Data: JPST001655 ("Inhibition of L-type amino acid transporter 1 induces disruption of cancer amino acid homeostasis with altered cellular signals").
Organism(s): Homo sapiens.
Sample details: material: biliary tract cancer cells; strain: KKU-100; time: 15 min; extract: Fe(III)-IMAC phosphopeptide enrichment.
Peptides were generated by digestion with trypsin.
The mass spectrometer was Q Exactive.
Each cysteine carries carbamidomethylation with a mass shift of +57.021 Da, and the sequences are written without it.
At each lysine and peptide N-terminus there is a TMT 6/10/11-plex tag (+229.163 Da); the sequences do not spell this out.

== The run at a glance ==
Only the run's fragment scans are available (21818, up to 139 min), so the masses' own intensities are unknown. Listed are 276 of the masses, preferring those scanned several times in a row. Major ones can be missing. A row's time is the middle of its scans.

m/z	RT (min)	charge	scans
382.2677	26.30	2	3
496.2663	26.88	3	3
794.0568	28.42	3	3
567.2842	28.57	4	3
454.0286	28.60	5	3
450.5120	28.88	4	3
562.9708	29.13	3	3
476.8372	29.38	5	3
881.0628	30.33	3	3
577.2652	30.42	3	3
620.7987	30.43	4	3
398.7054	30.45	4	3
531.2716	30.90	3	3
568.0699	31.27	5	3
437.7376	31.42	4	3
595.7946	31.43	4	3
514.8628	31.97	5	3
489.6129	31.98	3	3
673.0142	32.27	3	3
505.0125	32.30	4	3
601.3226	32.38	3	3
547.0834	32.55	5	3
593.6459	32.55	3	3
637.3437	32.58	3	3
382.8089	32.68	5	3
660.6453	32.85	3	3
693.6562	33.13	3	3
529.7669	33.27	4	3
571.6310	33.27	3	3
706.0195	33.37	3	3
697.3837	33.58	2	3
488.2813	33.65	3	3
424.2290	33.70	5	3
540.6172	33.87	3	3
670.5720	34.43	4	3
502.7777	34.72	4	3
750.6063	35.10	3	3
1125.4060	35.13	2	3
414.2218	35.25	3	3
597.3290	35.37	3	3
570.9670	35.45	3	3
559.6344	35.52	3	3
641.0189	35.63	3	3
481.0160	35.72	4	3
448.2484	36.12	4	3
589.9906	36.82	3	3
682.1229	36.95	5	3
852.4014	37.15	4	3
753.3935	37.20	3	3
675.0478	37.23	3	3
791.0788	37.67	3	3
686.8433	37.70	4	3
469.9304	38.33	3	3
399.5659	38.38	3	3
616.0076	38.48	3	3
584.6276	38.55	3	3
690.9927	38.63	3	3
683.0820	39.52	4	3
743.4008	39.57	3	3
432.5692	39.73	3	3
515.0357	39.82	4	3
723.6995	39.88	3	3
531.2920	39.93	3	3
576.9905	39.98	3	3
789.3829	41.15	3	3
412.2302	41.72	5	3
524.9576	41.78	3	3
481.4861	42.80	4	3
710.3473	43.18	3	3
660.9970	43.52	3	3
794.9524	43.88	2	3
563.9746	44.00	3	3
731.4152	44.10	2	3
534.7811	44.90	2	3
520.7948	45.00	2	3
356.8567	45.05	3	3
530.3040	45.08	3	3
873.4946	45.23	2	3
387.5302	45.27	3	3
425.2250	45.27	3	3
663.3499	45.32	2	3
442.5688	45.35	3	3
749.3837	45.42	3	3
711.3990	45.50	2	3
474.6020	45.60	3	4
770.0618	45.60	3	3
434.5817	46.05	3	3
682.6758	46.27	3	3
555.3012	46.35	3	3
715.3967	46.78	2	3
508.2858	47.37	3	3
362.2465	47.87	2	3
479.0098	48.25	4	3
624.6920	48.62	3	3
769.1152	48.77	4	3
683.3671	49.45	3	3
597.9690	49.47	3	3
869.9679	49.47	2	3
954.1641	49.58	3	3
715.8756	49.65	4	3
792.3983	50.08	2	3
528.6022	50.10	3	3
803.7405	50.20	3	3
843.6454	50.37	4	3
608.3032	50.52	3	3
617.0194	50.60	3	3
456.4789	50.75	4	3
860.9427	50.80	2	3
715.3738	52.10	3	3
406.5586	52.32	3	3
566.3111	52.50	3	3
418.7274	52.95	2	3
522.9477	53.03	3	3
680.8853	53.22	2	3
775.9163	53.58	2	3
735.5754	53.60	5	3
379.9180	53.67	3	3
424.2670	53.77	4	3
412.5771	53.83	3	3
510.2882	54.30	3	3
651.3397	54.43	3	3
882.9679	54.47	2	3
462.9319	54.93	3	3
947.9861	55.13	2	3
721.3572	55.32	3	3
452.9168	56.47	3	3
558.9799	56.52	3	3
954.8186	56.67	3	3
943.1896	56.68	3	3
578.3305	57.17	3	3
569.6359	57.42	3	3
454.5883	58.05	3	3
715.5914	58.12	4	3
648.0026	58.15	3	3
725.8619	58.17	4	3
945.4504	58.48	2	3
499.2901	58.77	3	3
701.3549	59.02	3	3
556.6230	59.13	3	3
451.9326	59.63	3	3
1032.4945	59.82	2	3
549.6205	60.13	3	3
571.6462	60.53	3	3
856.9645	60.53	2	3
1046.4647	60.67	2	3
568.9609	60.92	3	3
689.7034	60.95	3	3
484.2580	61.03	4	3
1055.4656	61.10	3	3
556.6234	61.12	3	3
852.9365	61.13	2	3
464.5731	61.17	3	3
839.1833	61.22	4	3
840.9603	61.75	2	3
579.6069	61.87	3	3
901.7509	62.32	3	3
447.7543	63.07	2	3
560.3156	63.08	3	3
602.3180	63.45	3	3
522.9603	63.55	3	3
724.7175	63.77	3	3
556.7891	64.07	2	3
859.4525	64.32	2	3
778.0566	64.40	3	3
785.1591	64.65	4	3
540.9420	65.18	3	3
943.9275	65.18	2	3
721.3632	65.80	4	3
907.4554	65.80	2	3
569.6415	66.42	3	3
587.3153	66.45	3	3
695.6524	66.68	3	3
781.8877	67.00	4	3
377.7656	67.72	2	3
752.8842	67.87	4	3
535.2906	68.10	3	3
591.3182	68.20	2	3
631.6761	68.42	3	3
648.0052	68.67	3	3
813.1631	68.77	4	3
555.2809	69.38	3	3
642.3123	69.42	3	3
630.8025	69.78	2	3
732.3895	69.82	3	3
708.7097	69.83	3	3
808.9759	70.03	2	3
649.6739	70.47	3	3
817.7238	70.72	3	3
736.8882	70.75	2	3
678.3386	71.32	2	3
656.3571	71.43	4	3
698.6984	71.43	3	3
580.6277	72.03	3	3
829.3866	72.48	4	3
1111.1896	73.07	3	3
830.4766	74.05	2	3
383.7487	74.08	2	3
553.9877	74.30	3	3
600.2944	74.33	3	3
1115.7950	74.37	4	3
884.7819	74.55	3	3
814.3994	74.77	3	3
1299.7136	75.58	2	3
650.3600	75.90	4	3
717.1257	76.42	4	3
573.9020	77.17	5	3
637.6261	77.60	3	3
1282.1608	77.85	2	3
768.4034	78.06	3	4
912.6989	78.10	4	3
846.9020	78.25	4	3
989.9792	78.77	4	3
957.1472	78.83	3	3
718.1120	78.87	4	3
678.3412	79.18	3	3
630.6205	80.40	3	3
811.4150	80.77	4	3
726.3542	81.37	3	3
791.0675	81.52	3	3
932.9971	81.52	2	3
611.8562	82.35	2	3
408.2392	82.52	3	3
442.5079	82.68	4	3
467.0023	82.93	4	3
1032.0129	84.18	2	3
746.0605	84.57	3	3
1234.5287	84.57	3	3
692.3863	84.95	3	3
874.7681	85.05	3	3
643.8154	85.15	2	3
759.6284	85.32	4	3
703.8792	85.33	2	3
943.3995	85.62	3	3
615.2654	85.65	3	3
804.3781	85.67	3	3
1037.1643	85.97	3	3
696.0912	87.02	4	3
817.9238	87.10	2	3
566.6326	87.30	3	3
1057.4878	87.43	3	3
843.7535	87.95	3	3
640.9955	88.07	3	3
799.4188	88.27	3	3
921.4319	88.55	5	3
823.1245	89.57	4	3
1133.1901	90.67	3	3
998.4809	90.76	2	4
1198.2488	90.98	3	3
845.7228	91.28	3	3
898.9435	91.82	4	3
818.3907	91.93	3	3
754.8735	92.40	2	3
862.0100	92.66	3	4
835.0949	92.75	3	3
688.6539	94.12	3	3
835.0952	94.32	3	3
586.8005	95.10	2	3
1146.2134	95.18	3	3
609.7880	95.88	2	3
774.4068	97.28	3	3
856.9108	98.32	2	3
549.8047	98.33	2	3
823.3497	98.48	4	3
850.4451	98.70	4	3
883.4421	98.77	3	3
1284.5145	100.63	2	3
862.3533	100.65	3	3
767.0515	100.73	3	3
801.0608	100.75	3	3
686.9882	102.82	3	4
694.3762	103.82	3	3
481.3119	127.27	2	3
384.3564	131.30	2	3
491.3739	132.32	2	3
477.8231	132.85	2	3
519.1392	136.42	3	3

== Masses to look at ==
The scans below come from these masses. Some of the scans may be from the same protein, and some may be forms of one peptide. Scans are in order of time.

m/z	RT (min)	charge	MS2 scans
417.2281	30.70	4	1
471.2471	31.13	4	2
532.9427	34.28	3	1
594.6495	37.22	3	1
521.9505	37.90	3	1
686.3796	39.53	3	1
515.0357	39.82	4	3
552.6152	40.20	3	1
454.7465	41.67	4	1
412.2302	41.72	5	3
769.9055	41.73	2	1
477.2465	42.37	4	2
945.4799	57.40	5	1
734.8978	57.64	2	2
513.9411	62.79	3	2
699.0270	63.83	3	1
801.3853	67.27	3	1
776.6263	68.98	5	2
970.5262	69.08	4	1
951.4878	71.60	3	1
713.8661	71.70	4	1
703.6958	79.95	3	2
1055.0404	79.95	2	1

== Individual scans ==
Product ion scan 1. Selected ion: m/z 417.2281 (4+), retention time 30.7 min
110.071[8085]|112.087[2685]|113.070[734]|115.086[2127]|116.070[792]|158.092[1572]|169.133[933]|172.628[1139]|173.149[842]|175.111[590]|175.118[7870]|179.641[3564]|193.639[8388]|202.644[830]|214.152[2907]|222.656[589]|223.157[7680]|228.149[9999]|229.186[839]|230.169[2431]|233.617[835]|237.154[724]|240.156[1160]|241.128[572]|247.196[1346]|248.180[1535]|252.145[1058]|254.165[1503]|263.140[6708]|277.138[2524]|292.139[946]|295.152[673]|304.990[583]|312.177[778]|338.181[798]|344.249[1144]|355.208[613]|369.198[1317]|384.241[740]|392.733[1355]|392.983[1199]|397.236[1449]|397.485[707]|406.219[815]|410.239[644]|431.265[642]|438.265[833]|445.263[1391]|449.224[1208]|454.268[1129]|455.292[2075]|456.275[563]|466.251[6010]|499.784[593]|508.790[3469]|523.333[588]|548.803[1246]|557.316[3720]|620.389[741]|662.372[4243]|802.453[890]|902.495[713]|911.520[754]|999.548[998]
Potential peptides:
1) RS[+79.9663]PPTRPVPGHR | 99%
From: Protein sprouty homolog 1 (SPRY1, O43609)
Marked peaks: 110.071 is imm H, 112.087 is imm R-NH3, 158.092 is y1-NH3, 175.118 is y1, 193.639 is b1++, 228.149 is b2-H3PO4++, 230.169 is tag ion, 277.138 is b2++, 292.139 is internal PGH, 295.152 is y2-NH3, 312.177 is y2, 355.208 is internal PTR, 369.198 is y3, 392.733 is parent-H3PO4++++, 392.983 is parent-H3PO4++++ 13C, 449.224 is y4-NH3, 455.292 is b2-H3PO4, 466.251 is y4, 499.784 is y9-H2O++, 508.790 is y9++, 548.803 is y10-NH3++, 557.316 is y10++, 662.372 is y6, 902.495 is y8-NH3, 999.548 is y9-NH3

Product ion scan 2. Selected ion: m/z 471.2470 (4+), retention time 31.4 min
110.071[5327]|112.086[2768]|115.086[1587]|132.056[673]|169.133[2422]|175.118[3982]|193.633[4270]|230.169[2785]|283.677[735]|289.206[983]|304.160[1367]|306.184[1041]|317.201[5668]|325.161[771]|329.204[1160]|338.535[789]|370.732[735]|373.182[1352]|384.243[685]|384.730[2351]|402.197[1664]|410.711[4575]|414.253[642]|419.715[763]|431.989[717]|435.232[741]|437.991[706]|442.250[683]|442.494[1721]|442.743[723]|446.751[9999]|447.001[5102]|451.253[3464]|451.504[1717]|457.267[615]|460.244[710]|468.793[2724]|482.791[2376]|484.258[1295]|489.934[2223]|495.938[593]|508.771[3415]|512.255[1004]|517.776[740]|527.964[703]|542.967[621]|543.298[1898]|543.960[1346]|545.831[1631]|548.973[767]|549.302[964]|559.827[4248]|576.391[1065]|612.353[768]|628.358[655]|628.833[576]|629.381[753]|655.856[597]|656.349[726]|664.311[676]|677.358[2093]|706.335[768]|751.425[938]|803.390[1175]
Potential peptides:
1) SPPTRPVPGHRS[+79.9663]ER | 99%
From: Protein sprouty homolog 1 (SPRY1, O43609)
Marked peaks: 110.071 is imm H, 112.086 is imm R-NH3, 175.118 is y1, 230.169 is tag ion, 289.206 is a1, 304.160 is y2, 317.201 is b1, 373.182 is y3-H3PO4, 384.730 is b5++, 410.711 is y7-H3PO4++, 414.253 is b2, 446.751 is parent-H3PO4++++, 447.001 is parent-H3PO4++++ 13C, 460.244 is y8-H3PO4++, 482.791 is b7++, 508.771 is y9-H3PO4++, 559.827 is b9++, 612.353 is b4, 628.358 is b10++, 751.425 is b5-NH3

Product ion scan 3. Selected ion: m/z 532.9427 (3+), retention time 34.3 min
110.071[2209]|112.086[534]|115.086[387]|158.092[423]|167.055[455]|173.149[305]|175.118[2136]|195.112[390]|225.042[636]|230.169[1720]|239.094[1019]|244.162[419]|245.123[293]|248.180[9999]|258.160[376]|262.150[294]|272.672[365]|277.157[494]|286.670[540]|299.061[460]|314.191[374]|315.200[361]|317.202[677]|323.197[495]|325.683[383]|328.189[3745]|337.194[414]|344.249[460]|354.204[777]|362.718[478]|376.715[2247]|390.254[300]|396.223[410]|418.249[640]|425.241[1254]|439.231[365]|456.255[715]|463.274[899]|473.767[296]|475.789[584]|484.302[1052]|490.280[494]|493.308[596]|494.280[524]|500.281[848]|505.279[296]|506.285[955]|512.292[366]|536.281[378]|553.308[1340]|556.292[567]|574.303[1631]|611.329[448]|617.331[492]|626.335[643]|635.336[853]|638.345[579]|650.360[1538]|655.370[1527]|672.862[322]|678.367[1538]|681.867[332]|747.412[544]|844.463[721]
Potential peptides:
1) REGT[+79.9663]PPPPPPSR | 99%
From: Nuclear receptor corepressor 2 (NCOR2, Q9Y618)
Marked peaks: 112.086 is imm R-NH3, 158.092 is y1-NH3, 175.118 is y1, 230.169 is tag ion, 245.123 is y2-NH3, 258.160 is b2++, 262.150 is y2, 277.157 is y5++, 286.670 is b3++, 325.683 is y6++, 328.189 is b4-H3PO4++, 376.715 is b5-H3PO4++, 425.241 is b6-H3PO4++, 439.231 is y4-NH3, 456.255 is y4, 473.767 is b7-H3PO4++, 500.281 is parent-H3PO4+++, 536.281 is y5-NH3, 553.308 is y5, 650.360 is y6, 655.370 is b4-H3PO4, 747.412 is y7, 844.463 is y8

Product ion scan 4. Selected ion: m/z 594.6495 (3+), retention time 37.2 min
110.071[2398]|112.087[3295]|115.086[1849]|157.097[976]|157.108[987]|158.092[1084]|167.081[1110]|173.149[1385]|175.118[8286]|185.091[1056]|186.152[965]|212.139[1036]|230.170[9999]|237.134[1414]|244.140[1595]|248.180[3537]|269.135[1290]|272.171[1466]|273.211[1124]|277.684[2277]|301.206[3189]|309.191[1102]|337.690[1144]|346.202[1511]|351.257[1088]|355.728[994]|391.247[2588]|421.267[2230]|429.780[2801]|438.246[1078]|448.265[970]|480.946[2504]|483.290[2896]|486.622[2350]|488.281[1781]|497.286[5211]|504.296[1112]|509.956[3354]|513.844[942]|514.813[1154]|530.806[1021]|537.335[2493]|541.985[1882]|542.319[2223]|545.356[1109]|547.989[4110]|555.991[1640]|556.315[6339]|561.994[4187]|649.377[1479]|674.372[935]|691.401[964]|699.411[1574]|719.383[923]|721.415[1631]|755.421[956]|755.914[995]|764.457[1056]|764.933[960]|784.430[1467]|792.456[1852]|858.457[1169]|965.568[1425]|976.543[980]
Potential peptides:
1) APRPSAPSPPPRS[+79.9663]R | 90%
From: LysM and putative peptidoglycan-binding domain-containing protein 2 (LYSMD2, Q8IV50)
Marked peaks: 112.087 is imm R-NH3, 157.108 is y1-H2O, 158.092 is y1-NH3, 175.118 is y1, 230.170 is tag ion, 244.140 is y2-H3PO4, 273.211 is a1, 277.684 is b3++, 301.206 is b1, 346.202 is y6-H3PO4++, 438.246 is y8-H3PO4++, 448.265 is internal PPPR, 488.281 is b8-H2O++, 497.286 is b8++, 537.335 is b3-NH3, 561.994 is parent-H3PO4+++, 691.401 is y6-H3PO4, 721.415 is b5-NH3, 755.421 is b13-H3PO4++, 792.456 is b6-NH3, 976.543 is b8-NH3

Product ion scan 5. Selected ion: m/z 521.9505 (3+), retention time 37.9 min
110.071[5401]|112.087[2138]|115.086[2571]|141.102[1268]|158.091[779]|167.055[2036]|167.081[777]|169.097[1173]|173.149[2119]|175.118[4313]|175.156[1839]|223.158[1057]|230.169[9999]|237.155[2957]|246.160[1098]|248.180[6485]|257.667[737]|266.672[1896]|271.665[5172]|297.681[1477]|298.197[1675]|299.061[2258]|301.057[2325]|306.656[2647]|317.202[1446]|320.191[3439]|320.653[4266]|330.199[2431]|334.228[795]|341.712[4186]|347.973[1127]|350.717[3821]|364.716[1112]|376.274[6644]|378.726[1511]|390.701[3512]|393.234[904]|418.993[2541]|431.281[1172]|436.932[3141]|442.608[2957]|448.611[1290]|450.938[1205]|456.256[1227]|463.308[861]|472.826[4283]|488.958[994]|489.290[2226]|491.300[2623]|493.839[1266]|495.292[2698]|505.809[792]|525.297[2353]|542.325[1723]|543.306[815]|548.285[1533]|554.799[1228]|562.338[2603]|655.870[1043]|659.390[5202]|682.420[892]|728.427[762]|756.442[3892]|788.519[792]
Potential peptides:
1) SRS[+79.9663]PAPPADK | 99%
From: Nuclear receptor corepressor 2 (NCOR2, Q9Y618)
Marked peaks: 112.087 is imm R-NH3, 230.169 is tag ion, 237.155 is b2++, 271.665 is b3-H3PO4++, 317.202 is b1, 320.191 is b4-H3PO4++, 320.653 is b3++, 330.199 is y4++, 376.274 is y1, 378.726 is y5++, 489.290 is parent-H3PO4+++, 491.300 is y2, 542.325 is b3-H3PO4, 562.338 is y3, 659.390 is y4, 756.442 is y5

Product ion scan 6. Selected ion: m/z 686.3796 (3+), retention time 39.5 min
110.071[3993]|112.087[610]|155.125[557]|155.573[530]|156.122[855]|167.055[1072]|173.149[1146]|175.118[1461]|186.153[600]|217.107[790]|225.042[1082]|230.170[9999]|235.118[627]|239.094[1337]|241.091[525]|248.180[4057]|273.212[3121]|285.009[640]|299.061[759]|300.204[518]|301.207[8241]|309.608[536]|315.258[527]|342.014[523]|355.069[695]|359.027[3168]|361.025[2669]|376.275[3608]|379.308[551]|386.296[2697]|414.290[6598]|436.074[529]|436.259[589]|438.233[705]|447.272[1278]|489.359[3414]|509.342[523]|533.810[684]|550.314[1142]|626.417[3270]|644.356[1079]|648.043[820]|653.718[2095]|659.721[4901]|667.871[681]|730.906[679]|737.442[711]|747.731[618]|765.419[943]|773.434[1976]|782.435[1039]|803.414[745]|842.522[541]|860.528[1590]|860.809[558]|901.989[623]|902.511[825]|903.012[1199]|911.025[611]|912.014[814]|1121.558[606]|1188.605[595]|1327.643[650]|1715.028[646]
Potential peptides:
1) AIPPERHS[+79.9663]PHHLK | 99%
From: Nuclear receptor corepressor 2 (NCOR2, Q9Y618)
Marked peaks: 110.071 is imm H, 112.087 is imm R-NH3, 230.170 is tag ion, 235.118 is internal PH, 273.212 is a1, 301.207 is b1, 376.275 is y1, 386.296 is a2, 414.290 is b2, 447.272 is b6++, 489.359 is y2, 533.810 is y7-H3PO4++, 550.314 is b8-H3PO4++, 626.417 is y3, 653.718 is parent-H3PO4+++, 737.442 is b5, 773.434 is y11-H3PO4++, 860.528 is y5

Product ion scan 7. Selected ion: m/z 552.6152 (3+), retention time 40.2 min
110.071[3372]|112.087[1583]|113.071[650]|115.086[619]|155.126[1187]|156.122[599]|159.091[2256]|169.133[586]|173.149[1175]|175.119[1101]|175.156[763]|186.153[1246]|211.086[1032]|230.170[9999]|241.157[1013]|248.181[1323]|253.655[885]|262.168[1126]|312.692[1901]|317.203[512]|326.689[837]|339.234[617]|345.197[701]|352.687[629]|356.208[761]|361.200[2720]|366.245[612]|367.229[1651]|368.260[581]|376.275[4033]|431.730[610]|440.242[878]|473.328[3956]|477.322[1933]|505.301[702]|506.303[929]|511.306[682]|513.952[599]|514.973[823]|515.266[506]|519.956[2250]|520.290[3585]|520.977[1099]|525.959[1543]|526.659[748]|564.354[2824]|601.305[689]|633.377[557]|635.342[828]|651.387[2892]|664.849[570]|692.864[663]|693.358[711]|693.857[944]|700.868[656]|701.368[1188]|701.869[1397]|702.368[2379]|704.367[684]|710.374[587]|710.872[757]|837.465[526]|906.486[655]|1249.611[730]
Potential peptides:
1) HRES[+79.9663]WSSTK | 99%
From: Pre-mRNA cleavage complex 2 protein Pcf11 (PCF11, O94913)
Marked peaks: 110.071 is imm H, 112.087 is imm R-NH3, 159.091 is imm W, 230.170 is tag ion, 253.655 is b2-NH3++, 262.168 is b2++, 326.689 is b3++, 339.234 is a1, 361.200 is b4-H3PO4++, 367.229 is b1, 376.275 is y1, 477.322 is y2, 506.303 is b2-NH3, 519.956 is parent-H3PO4+++, 520.290 is parent-H3PO4+++ 13C, 564.354 is y3, 633.377 is y4-H2O, 635.342 is b3-NH3, 651.387 is y4, 837.465 is y5, 906.486 is y6-H3PO4

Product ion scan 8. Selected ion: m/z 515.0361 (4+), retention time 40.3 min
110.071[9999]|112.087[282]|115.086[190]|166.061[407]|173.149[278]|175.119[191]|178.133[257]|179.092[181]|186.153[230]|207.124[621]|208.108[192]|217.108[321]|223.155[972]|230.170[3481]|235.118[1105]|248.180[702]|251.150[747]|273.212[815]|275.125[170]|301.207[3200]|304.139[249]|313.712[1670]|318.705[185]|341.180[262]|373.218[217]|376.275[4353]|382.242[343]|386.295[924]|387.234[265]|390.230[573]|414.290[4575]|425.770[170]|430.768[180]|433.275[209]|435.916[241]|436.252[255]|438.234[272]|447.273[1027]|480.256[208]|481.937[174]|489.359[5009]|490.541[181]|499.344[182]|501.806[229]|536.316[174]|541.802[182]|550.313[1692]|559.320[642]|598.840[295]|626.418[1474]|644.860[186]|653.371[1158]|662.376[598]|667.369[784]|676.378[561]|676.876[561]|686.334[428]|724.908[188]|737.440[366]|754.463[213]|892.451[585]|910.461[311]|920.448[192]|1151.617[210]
The same neutral mass as scan 6, at another charge. The peaks in common include scan 6's b1, b2, b5, b6++, y1, y2 and y3.
Potential peptides:
1) AIPPERHS[+79.9663]PHHLK | 99%
From: Nuclear receptor corepressor 2 (NCOR2, Q9Y618)
Marked peaks: 110.071 is imm H, 112.087 is imm R-NH3, 207.124 is internal PH-CO, 223.155 is internal HL-CO, 230.170 is tag ion, 235.118 is internal PH, 251.150 is internal HL, 273.212 is a1, 275.125 is internal HH, 301.207 is b1, 313.712 is y3++, 376.275 is y1, 382.242 is y4++, 386.295 is a2, 414.290 is b2, 430.768 is y5++, 447.273 is b6++, 480.256 is internal PPER, 489.359 is y2, 490.541 is parent-H3PO4++++, 550.313 is b8-H3PO4++, 598.840 is b9-H3PO4++, 626.418 is y3, 667.369 is b10-H3PO4++, 676.378 is y9-H3PO4++, 676.876 is y9-H3PO4++ 13C, 724.908 is y10-H3PO4++, 737.440 is b5

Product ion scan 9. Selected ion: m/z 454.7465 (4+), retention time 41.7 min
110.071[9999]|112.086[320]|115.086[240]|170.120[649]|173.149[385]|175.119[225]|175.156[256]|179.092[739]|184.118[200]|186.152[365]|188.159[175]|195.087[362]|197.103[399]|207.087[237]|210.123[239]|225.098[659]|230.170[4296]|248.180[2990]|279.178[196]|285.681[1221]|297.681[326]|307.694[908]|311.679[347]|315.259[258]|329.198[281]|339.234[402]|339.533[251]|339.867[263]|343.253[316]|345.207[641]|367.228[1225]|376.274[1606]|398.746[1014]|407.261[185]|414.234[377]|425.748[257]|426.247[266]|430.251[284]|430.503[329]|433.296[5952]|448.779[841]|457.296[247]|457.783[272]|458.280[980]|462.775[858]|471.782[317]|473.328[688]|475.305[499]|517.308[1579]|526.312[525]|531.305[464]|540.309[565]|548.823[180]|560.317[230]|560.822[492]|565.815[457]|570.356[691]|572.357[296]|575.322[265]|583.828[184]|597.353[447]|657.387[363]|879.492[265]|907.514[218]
Potential peptides:
1) LN[+0.9840]RISQHS[+79.9663]HGK | 40%
From: Pre-mRNA cleavage complex 2 protein Pcf11 (PCF11, O94913), if the peptide is right
Marked peaks: 110.071 is imm H, 112.086 is imm R-NH3, 195.087 is internal HG, 230.170 is tag ion, 285.681 is y3++, 307.694 is b3++, 315.259 is a1, 343.253 is b1, 376.274 is y1, 398.746 is b5-H2O++, 430.251 is parent-H3PO4++++, 430.503 is parent-H3PO4++++ 13C, 433.296 is y2, 458.280 is b2, 462.775 is b6-H2O++, 471.782 is b6++, 531.305 is b7-H2O++, 540.309 is b7++, 570.356 is y3, 597.353 is b3-NH3

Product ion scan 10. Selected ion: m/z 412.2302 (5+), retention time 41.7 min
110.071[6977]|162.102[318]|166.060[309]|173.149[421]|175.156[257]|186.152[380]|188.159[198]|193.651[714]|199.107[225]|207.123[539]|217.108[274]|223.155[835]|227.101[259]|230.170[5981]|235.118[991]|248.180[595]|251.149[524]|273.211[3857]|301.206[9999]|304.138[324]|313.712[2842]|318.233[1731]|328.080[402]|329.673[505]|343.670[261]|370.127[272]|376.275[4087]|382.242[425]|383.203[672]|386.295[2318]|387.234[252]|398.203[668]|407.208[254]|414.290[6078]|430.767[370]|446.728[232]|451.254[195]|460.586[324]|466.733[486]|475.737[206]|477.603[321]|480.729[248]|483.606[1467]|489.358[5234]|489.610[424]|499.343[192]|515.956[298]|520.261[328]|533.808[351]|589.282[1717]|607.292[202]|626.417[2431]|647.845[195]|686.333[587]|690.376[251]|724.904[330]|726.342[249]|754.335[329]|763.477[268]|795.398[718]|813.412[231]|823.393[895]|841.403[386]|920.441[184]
The same neutral mass as scan 8, in a different charge state. Recurring here: that scan's b1, b2, y1, y2, y3, y3++, y4++ and y5++.
Potential peptides:
1) AIPPERHS[+79.9663]PHHLK | 99%
From: Nuclear receptor corepressor 2 (NCOR2, Q9Y618)
Marked peaks: 110.071 is imm H, 199.107 is internal PE-CO, 207.123 is internal PH-CO, 223.155 is internal HL-CO, 227.101 is internal PE, 230.170 is tag ion, 235.118 is internal PH, 251.149 is internal HL, 273.211 is a1, 301.206 is b1, 313.712 is y3++, 376.275 is y1, 382.242 is y4++, 383.203 is internal PER, 386.295 is a2, 414.290 is b2, 430.767 is y5++, 489.358 is y2, 520.261 is internal PERH, 533.808 is y7-H3PO4++, 626.417 is y3, 724.904 is y10-H3PO4++, 763.477 is y4, 813.412 is y11-H2O++

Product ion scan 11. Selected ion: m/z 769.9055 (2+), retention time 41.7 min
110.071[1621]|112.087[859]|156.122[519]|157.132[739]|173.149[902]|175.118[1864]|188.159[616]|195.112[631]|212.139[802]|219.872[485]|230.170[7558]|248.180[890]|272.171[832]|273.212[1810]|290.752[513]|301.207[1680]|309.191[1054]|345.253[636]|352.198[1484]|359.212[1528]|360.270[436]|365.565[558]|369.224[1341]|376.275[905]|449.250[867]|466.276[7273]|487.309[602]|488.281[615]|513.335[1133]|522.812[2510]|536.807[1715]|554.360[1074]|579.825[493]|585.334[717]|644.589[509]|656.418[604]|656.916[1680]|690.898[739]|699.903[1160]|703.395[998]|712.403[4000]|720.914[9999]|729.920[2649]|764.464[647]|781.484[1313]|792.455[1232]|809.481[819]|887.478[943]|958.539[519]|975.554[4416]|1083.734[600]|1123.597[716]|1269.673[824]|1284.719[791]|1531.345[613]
Potential peptides:
1) APRPSAPS[+79.9663]PPPR | 99%
From: LysM and putative peptidoglycan-binding domain-containing protein 2 (LYSMD2, Q8IV50)
Marked peaks: 112.087 is imm R-NH3, 175.118 is y1, 195.112 is internal PP, 230.170 is tag ion, 272.171 is y2, 273.212 is a1, 301.207 is b1, 352.198 is y3-NH3, 369.224 is y3, 449.250 is y4-NH3, 466.276 is y4, 488.281 is b8-H3PO4++, 536.807 is b9-H3PO4++, 554.360 is b3, 585.334 is b10-H3PO4++, 720.914 is parent-H3PO4++, 781.484 is a6, 792.455 is b6-NH3, 809.481 is b6, 887.478 is y9-H3PO4, 975.554 is b8-H3PO4

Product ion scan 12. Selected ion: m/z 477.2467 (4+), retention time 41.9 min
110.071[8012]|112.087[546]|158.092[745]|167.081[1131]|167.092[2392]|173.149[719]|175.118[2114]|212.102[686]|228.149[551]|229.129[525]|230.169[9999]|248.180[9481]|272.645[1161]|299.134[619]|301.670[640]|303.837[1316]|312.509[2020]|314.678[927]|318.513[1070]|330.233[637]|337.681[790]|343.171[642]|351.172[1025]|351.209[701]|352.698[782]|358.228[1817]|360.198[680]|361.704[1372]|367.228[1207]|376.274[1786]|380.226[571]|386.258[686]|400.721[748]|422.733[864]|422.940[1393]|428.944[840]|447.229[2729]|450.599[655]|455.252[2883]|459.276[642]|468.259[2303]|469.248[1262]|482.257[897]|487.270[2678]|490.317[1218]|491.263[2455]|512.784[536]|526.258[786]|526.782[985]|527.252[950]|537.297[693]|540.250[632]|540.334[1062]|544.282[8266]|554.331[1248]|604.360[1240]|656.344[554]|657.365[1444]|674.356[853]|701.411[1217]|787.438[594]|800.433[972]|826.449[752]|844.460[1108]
Potential peptides:
1) HTS[+79.9663]HLGHAVLPSNAR | 55%
2) HT[+79.9663]SHLGHAVLPSNAR | 40%
From: Protein sprouty homolog 1 (SPRY1, O43609)
Marked peaks, assuming the first: 110.071 is imm H, 112.087 is imm R-NH3, 158.092 is y1-NH3, 175.118 is y1, 229.129 is y2-NH3, 230.169 is tag ion, 272.645 is y5++, 299.134 is internal PSN, 337.681 is b4-H3PO4++, 343.171 is y3-NH3, 360.198 is y3, 367.228 is b1, 422.733 is b6-H3PO4++, 447.229 is y4, 491.263 is b7-H3PO4++, 526.782 is b8-H3PO4++, 527.252 is y5-NH3, 537.297 is b3-H3PO4, 540.250 is b7++, 544.282 is y5, 657.365 is y6, 674.356 is b4-H3PO4, 787.438 is b5-H3PO4, 844.460 is b6-H3PO4

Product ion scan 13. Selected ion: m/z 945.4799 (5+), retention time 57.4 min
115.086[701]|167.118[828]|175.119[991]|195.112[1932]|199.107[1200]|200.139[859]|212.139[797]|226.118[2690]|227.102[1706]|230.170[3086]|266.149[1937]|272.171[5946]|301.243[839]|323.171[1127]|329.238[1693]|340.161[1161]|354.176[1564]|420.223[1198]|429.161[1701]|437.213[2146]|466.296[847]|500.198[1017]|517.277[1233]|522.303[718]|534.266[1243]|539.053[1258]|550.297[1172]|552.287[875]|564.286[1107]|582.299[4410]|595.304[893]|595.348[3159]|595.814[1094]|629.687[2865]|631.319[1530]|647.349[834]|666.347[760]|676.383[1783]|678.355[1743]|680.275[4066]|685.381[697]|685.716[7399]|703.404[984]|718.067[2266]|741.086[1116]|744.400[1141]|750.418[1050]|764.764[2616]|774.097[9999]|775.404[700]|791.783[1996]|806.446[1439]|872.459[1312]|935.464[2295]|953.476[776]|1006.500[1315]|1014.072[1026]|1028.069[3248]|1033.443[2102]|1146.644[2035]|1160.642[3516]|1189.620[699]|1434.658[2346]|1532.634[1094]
Potential peptides:
1) VHEPPREDAAPTKPAPPAPPPPQNLQPESDAPQQPGSS[+79.9663]PR | 80%
2) VHEPPREDAAPTKPAPPAPPPPQNLQPESDAPQQPGS[+79.9663]SPR | 5%
From: Nuclear receptor corepressor 2 (NCOR2, Q9Y618)
Marked peaks, assuming the first: 167.118 is internal PP-CO, 175.119 is y1, 195.112 is internal PP, 199.107 is internal PT, 226.118 is internal PQ, 227.102 is internal EP, 230.170 is tag ion, 266.149 is internal PAP, 272.171 is y2, 301.243 is a1, 323.171 is internal PPQ, 329.238 is b1, 340.161 is internal PQN, 354.176 is internal PQQ, 420.223 is internal PPPQ, 429.161 is internal PESD, 437.213 is internal PPQN, 466.296 is b2, 500.198 is internal PESDA, 517.277 is internal PPPPQ, 534.266 is internal PPPQN, 550.297 is internal PPQNL, 582.299 is y6-H3PO4, 595.304 is b8++, 629.687 is b13+++, 631.319 is internal PPPPQN, 647.349 is internal PPPQNL, 666.347 is b10++, 678.355 is internal PPQNLQ, 680.275 is y6, 685.716 is b15+++, 718.067 is b16+++, 750.418 is b17+++, 774.097 is b18+++, 806.446 is b19+++, 935.464 is y9-H3PO4, 1006.500 is y10-H3PO4, 1028.069 is b15++, 1033.443 is y9, 1160.642 is b18++, 1189.620 is b8, 1434.658 is y14-H3PO4, 1532.634 is y14

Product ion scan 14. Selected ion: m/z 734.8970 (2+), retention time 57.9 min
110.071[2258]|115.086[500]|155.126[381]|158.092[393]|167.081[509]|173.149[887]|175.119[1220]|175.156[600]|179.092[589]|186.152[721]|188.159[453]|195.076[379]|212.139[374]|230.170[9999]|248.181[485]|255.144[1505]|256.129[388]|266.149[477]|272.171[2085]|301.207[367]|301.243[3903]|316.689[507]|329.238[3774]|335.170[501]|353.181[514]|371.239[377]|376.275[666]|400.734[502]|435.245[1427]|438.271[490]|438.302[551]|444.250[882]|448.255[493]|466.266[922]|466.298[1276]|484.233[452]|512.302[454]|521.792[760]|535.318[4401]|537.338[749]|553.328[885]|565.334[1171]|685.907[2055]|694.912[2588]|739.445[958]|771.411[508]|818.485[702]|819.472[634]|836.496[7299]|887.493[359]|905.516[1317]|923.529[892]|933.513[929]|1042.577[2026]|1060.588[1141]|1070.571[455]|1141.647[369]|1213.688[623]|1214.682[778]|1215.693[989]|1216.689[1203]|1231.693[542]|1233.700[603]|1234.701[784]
Potential peptides:
1) VHS[+79.9663]PPASLVPR | 99%
From: Mini-chromosome maintenance complex-binding protein (MCMBP, Q9BTE3)
Marked peaks: 110.071 is imm H, 158.092 is y1-NH3, 175.119 is y1, 230.170 is tag ion, 255.144 is y2-NH3, 256.129 is internal PAS, 266.149 is internal PPA, 272.171 is y2, 301.243 is a1, 329.238 is b1, 353.181 is internal PPAS, 371.239 is y3, 400.734 is b6-H3PO4++, 438.302 is a2, 444.250 is b7-H3PO4++, 466.266 is internal PPASL, 466.298 is b2, 484.233 is b7-H2O++, 521.792 is y10-H3PO4++, 535.318 is b3-H3PO4, 565.334 is internal PPASLV, 685.907 is parent-H3PO4++, 739.445 is y7, 818.485 is y8-H2O, 819.472 is y8-NH3, 836.496 is y8, 887.493 is b7-H3PO4, 905.516 is y9-H3PO4, 1042.577 is y10-H3PO4

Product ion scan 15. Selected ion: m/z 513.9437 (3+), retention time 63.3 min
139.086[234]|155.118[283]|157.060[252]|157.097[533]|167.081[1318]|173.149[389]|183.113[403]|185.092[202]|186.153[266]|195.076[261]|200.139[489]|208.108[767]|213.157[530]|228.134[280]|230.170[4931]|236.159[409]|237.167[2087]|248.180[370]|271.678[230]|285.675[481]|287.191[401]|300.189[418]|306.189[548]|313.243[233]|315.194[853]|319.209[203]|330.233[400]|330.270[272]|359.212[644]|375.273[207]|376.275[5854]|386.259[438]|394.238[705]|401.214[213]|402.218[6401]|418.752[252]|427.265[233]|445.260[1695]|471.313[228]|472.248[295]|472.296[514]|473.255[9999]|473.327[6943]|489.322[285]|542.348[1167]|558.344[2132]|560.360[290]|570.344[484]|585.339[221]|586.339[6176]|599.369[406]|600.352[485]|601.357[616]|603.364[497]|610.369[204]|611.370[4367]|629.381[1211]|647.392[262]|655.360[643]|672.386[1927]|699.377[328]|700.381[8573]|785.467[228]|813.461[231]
Potential peptides:
1) GDALNLSS[+79.9663]PK | 65%
2) GDALNLS[+79.9663]SPK | 30%
From: Zinc finger and SCAN domain-containing protein 5A (ZSCAN5A, Q9BUG6) (or a close relative)
Marked peaks, assuming the first: 200.139 is internal LN-CO, 228.134 is internal LN, 230.170 is tag ion, 237.167 is y2++, 271.678 is y3-H3PO4++, 287.191 is b1, 315.194 is y4-H3PO4++, 376.275 is y1, 402.218 is b2, 445.260 is a3, 473.255 is b3, 473.327 is y2, 542.348 is y3-H3PO4, 558.344 is a4, 586.339 is b4, 629.381 is y4-H3PO4, 672.386 is a5, 700.381 is b5, 785.467 is a6, 813.461 is b6

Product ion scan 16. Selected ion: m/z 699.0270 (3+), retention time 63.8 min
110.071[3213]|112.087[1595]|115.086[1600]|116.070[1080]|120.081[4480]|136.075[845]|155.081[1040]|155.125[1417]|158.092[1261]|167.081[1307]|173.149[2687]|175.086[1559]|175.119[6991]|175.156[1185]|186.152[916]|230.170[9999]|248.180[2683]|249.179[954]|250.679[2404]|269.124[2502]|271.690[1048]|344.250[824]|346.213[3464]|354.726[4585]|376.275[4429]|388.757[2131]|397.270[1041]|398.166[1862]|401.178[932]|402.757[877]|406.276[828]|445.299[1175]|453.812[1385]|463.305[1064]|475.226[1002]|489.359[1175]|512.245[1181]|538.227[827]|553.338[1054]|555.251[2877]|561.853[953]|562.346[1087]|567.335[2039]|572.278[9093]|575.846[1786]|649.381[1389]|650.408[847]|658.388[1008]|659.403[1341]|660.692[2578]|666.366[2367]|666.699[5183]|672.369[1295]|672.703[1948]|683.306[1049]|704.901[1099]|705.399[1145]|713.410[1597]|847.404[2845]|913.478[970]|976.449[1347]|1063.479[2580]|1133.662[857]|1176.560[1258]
Potential peptides:
1) RRPS[+79.9663]LLSEFQPGNER | 99%
From: Nuclear receptor corepressor 2 (NCOR2, Q9Y618)
Marked peaks: 112.087 is imm R-NH3, 120.081 is imm F, 158.092 is y1-NH3, 175.119 is y1, 230.170 is tag ion, 269.124 is internal PGN, 271.690 is b2++, 354.726 is b4-H3PO4++, 398.166 is internal PGNE, 401.178 is y3-NH3, 475.226 is y4, 555.251 is y5-NH3, 572.278 is y5, 575.846 is b8-H3PO4++, 649.381 is b9-H3PO4++, 666.366 is parent-H3PO4+++, 666.699 is parent-H3PO4+++ 13C, 683.306 is y6-NH3, 713.410 is b10-H3PO4++, 847.404 is y7, 976.449 is y8, 1063.479 is y9, 1176.560 is y10

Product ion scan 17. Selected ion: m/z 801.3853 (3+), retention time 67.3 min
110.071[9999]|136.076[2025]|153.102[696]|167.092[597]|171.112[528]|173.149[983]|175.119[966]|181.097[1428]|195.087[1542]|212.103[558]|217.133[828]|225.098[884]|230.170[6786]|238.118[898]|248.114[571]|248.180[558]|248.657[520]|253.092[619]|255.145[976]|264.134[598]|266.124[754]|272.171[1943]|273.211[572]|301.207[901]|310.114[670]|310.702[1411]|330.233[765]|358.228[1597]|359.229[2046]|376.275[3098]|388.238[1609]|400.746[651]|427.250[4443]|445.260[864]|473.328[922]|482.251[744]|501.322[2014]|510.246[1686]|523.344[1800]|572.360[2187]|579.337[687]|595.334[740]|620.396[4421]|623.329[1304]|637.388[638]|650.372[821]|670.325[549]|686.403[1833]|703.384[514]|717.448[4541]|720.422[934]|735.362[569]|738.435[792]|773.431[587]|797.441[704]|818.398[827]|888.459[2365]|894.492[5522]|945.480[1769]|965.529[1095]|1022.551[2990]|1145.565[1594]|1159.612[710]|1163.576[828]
Potential peptides:
1) QS[+79.9663]PLTYEDHGAPFAGHLPR | 98%
From: Nuclear receptor corepressor 2 (NCOR2, Q9Y618)
Marked peaks: 110.071 is imm H, 136.076 is imm Y, 175.119 is y1, 230.170 is tag ion, 255.145 is y2-NH3, 266.124 is internal HGA, 272.171 is y2, 310.114 is internal DHG, 330.233 is a1, 358.228 is b1, 427.250 is b2-H3PO4, 510.246 is internal PFAGH, 579.337 is y5, 623.329 is internal PFAGHL, 637.388 is b4-H3PO4, 650.372 is y6, 670.325 is b10-H3PO4++, 735.362 is b4, 738.435 is b5-H3PO4, 797.441 is y7, 818.398 is b5-H2O, 894.492 is y8, 965.529 is y9, 1022.551 is y10, 1145.565 is b8-H3PO4, 1159.612 is y11

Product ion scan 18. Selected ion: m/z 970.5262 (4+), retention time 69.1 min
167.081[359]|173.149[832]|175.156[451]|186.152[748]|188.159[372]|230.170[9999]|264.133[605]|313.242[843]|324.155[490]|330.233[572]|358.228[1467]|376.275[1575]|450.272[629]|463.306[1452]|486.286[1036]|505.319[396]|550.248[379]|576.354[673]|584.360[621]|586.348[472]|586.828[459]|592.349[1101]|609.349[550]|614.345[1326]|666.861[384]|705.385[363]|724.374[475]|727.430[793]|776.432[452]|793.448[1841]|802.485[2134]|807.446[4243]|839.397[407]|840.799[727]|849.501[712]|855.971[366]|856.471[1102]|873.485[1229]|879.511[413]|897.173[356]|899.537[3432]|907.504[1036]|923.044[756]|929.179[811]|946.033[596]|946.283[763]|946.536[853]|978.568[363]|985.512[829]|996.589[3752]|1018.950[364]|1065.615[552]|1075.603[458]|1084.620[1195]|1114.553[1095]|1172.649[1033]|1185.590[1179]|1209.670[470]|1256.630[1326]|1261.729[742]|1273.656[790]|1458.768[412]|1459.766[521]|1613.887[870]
Potential peptides:
1) QQQLEEEAAKPPEPEKPVS[+79.9663]PPPIESK | 99%
From: Nuclear receptor corepressor 2 (NCOR2, Q9Y618)
Marked peaks: 230.170 is tag ion, 324.155 is internal PPE, 330.233 is a1, 358.228 is b1, 376.275 is y1, 450.272 is y6++, 463.306 is y2, 486.286 is b2, 550.248 is internal PPEPE, 584.360 is internal PEK, 586.348 is a3, 592.349 is y3, 614.345 is b3, 727.430 is b4, 802.485 is y5, 807.446 is b10++, 840.799 is b16+++, 855.971 is b11++, 856.471 is b5, 899.537 is y6, 907.504 is internal PPEPEK, 923.044 is y13-H3PO4++, 946.033 is parent-H3PO4++++, 946.283 is parent-H3PO4++++ 13C, 946.536 is parent-H3PO4++++ 13C2, 985.512 is b6, 996.589 is y7, 1065.615 is y8-H3PO4, 1084.620 is y16-H3PO4++, 1114.553 is b7, 1185.590 is b8, 1256.630 is b9, 1261.729 is y10-H3PO4, 1613.887 is b10

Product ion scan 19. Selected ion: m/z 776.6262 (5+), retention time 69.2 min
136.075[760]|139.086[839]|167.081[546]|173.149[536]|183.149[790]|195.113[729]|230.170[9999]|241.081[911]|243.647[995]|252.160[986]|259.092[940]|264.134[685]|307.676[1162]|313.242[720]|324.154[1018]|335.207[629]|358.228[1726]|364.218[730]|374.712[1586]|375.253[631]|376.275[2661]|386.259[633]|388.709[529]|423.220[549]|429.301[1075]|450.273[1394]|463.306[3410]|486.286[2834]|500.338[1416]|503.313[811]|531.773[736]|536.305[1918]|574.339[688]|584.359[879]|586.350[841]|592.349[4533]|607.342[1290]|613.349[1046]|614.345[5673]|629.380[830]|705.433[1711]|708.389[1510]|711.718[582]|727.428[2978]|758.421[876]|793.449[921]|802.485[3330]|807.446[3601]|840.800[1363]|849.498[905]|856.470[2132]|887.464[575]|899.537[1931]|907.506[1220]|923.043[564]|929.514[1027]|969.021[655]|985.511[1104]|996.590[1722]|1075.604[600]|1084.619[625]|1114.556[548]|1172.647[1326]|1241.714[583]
Same neutral mass as scan 18, in a different charge state and at about the same time. Recurring here: scan 18's b16+++, y1, y2, y3, y5, y6, y6++ and y7.
Potential peptides:
1) QQQLEEEAAKPPEPEKPVS[+79.9663]PPPIESK | 99%
From: Nuclear receptor corepressor 2 (NCOR2, Q9Y618)
Marked peaks: 195.113 is internal PP, 230.170 is tag ion, 241.081 is internal EE-H2O, 259.092 is internal EE, 324.154 is internal PPE, 358.228 is b1, 376.275 is y1, 429.301 is internal AK, 450.273 is y6++, 463.306 is y2, 486.286 is b2, 500.338 is internal AAK, 574.339 is y3-H2O, 584.359 is internal PEK, 586.350 is a3, 592.349 is y3, 614.345 is b3, 629.380 is internal EAAK, 705.433 is y4, 727.428 is b4, 802.485 is y5, 807.446 is b10++, 840.800 is b16+++, 856.470 is b5, 899.537 is y6, 907.506 is internal PPEPEK, 923.043 is y13-H3PO4++, 969.021 is b13++, 985.511 is b6, 996.590 is y7, 1084.619 is y16-H3PO4++, 1114.556 is b7

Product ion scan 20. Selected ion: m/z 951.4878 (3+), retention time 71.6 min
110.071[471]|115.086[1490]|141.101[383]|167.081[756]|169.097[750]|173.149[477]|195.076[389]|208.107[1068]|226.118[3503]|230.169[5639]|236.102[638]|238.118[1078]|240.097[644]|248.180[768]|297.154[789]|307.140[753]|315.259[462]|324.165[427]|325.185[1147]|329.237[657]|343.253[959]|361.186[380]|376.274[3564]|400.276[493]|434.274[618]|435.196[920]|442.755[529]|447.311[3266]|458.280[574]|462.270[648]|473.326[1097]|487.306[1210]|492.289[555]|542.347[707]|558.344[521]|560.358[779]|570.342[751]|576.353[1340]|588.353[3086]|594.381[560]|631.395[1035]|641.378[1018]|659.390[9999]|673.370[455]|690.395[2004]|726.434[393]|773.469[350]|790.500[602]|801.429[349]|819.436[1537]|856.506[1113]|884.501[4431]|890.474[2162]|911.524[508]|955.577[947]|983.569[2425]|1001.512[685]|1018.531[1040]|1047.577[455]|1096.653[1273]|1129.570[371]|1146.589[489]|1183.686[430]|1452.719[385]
Potential peptides:
1) LGSTAPQVLSTSS[+79.9663]PAQQAENEAK | 70%
2) LGSTAPQVLSTS[+79.9663]SPAQQAENEAK | 15%
3) LGSTAPQVLST[+79.9663]SSPAQQAENEAK | 10%
From: NSFL1 cofactor p47 (NSFL1C, Q9UNZ2)
Marked peaks, assuming the first: 141.101 is internal AP-CO, 169.097 is internal AP, 226.118 is internal PQ, 230.169 is tag ion, 297.154 is internal APQ, 315.259 is a1, 325.185 is internal PQV, 343.253 is b1, 376.274 is y1, 400.276 is b2, 447.311 is y2, 487.306 is b3, 558.344 is y3-H2O, 560.358 is a4, 570.342 is b4-H2O, 576.353 is y3, 588.353 is b4, 631.395 is a5, 641.378 is b5-H2O, 659.390 is b5, 673.370 is y4-NH3, 690.395 is y4, 801.429 is y5-H2O, 819.436 is y5, 856.506 is a7, 884.501 is b7, 890.474 is y6, 955.577 is a8, 983.569 is b8, 1001.512 is y7-NH3, 1018.531 is y7, 1096.653 is b9, 1129.570 is y8-NH3, 1146.589 is y8, 1183.686 is b10

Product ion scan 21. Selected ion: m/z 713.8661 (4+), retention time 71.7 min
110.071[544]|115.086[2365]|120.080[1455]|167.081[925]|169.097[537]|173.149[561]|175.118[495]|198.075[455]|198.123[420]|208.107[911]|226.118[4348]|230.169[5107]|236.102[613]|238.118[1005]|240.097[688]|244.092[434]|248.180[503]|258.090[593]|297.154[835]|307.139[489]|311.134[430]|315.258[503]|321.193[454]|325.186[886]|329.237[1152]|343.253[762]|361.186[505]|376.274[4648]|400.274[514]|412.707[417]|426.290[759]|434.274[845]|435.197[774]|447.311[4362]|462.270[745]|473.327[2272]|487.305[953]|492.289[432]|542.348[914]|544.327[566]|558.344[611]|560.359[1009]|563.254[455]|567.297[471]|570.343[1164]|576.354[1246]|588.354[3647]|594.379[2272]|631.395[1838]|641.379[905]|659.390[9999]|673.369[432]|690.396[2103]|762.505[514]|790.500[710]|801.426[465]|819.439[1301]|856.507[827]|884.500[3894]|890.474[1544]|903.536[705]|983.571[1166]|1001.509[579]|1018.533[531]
Potential peptides:
1) LGSTAPQVLSTSS[+79.9663]PAQQAENEAK | 55%
2) LGSTAPQVLS[+79.9663]TSSPAQQAENEAK | 20%
3) LGSTAPQVLSTS[+79.9663]SPAQQAENEAK | 15%
4) LGSTAPQVLST[+79.9663]SSPAQQAENEAK | 10%
From: NSFL1 cofactor p47 (NSFL1C, Q9UNZ2)
Marked peaks, assuming the first: 169.097 is internal AP, 198.123 is internal PQ-CO, 226.118 is internal PQ, 230.169 is tag ion, 244.092 is internal EN, 297.154 is internal APQ, 315.258 is a1, 325.186 is internal PQV, 343.253 is b1, 376.274 is y1, 400.274 is b2, 447.311 is y2, 487.305 is b3, 558.344 is y3-H2O, 560.359 is a4, 570.343 is b4-H2O, 576.354 is y3, 588.354 is b4, 631.395 is a5, 641.379 is b5-H2O, 659.390 is b5, 673.369 is y4-NH3, 690.396 is y4, 801.426 is y5-H2O, 819.439 is y5, 856.507 is a7, 884.500 is b7, 890.474 is y6, 983.571 is b8, 1001.509 is y7-NH3, 1018.533 is y7

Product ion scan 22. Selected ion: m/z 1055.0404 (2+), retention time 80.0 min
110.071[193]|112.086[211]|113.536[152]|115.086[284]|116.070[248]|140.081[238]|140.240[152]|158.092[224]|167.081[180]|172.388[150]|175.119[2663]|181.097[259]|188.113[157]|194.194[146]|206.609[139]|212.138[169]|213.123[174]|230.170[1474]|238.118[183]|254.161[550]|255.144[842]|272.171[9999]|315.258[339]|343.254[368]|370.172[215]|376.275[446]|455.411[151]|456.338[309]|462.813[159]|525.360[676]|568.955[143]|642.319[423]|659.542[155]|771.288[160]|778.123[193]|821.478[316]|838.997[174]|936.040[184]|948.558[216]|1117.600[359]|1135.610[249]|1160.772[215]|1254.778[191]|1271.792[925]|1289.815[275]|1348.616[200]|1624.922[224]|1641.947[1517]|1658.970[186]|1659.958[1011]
Potential peptides:
1) LLS[+79.9663]PRPSLLT[+79.9663]PTGDPR | 80%
2) LLS[+79.9663]PRPS[+79.9663]LLTPTGDPR | 15%
3) LLS[+79.9663]PRPSLLTPT[+79.9663]GDPR | 5%
From: Nuclear receptor corepressor 2 (NCOR2, Q9Y618)
Marked peaks, assuming the first: 112.086 is imm R-NH3, 158.092 is y1-NH3, 175.119 is y1, 230.170 is tag ion, 254.161 is y2-H2O, 255.144 is y2-NH3, 272.171 is y2, 315.258 is a1, 343.254 is b1, 370.172 is y3-NH3, 456.338 is b2, 525.360 is b3-H3PO4, 642.319 is y6, 1135.610 is y11-H3PO4

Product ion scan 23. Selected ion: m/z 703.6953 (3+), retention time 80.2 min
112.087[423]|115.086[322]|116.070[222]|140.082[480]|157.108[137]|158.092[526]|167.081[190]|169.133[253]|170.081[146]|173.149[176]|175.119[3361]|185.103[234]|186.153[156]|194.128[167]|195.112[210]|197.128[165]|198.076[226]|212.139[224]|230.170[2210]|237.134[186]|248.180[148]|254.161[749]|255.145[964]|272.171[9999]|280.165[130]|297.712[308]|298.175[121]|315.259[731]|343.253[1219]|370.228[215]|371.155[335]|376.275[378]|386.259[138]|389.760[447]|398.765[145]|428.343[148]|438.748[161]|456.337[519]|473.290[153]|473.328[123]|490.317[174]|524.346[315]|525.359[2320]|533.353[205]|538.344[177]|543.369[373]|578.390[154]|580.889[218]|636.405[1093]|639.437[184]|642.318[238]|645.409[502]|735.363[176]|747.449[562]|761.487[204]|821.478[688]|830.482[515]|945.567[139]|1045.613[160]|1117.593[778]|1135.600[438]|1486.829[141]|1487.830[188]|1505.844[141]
Potential peptides:
1) LLS[+79.9663]PRPSLLT[+79.9663]PTGDPR | 80%
2) LLS[+79.9663]PRPSLLTPT[+79.9663]GDPR | 15%
From: Nuclear receptor corepressor 2 (NCOR2, Q9Y618)
Marked peaks, assuming the first: 112.087 is imm R-NH3, 157.108 is y1-H2O, 158.092 is y1-NH3, 175.119 is y1, 230.170 is tag ion, 254.161 is y2-H2O, 255.145 is y2-NH3, 272.171 is y2, 280.165 is internal PSL-H2O, 298.175 is internal PSL, 315.259 is a1, 343.253 is b1, 371.155 is internal PTGD, 389.760 is b5-H3PO4++, 428.343 is a2, 438.748 is b5++, 456.337 is b2, 525.359 is b3-H3PO4, 538.344 is b8-H3PO4++, 642.318 is y6, 735.363 is y13-NH3++, 1135.600 is y11-H3PO4

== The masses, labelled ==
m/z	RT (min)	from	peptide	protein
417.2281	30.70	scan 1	RS[+79.9663]PPTRPVPGHR	SPRY1
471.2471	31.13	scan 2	SPPTRPVPGHRS[+79.9663]ER	SPRY1
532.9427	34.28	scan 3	REGT[+79.9663]PPPPPPSR	NCOR2
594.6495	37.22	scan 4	APRPSAPSPPPRS[+79.9663]R	LYSMD2
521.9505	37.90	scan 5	SRS[+79.9663]PAPPADK	NCOR2
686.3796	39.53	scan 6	AIPPERHS[+79.9663]PHHLK	NCOR2
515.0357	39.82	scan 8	AIPPERHS[+79.9663]PHHLK	NCOR2
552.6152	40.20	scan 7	HRES[+79.9663]WSSTK	PCF11
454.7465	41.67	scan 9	LN[+0.9840]RISQHS[+79.9663]HGK (only a guess)	PCF11, if the peptide is right
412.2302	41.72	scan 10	AIPPERHS[+79.9663]PHHLK	NCOR2
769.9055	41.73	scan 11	APRPSAPS[+79.9663]PPPR	LYSMD2
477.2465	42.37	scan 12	HTS[+79.9663]HLGHAVLPSNAR (site uncertain)	SPRY1
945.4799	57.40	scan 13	VHEPPREDAAPTKPAPPAPPPPQNLQPESDAPQQPGSS[+79.9663]PR (site uncertain)	NCOR2
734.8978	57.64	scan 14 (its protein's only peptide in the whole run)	VHS[+79.9663]PPASLVPR	MCMBP (rests on one peptide)
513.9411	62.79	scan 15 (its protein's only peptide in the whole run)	GDALNLSS[+79.9663]PK (site uncertain)	ZSCAN5A (or a close relative) (rests on one peptide)
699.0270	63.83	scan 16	RRPS[+79.9663]LLSEFQPGNER	NCOR2
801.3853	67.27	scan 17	QS[+79.9663]PLTYEDHGAPFAGHLPR	NCOR2
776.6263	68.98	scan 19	QQQLEEEAAKPPEPEKPVS[+79.9663]PPPIESK	NCOR2
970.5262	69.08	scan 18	QQQLEEEAAKPPEPEKPVS[+79.9663]PPPIESK	NCOR2
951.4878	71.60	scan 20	LGSTAPQVLSTSS[+79.9663]PAQQAENEAK (site uncertain)	NSFL1C
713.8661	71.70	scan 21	LGSTAPQVLSTSS[+79.9663]PAQQAENEAK (site uncertain)	NSFL1C
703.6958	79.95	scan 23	LLS[+79.9663]PRPSLLT[+79.9663]PTGDPR (site uncertain)	NCOR2
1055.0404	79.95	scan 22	LLS[+79.9663]PRPSLLT[+79.9663]PTGDPR (site uncertain)	NCOR2

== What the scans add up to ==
- Scans 1, 2 and 12: 3 peptides of Protein sprouty homolog 1 (SPRY1, O43609). These scans cover residues 93-107 and 138-152 of its 319 residues.
- Scans 3, 5, 6, 8, 10, 13, 16, 17, 18, 19, 22 and 23: 8 peptides of Nuclear receptor corepressor 2 (NCOR2, Q9Y618). These scans cover residues 64-78, 197-222, 937-952, 981-1020, 1023-1032, 1334-1346, 1380-1391 and 1538-1556 of its 2514 residues.
- Scans 4 and 11: 2 peptides of LysM and putative peptidoglycan-binding domain-containing protein 2 (LYSMD2, Q8IV50). These scans cover residues 17-30 of its 215 residues.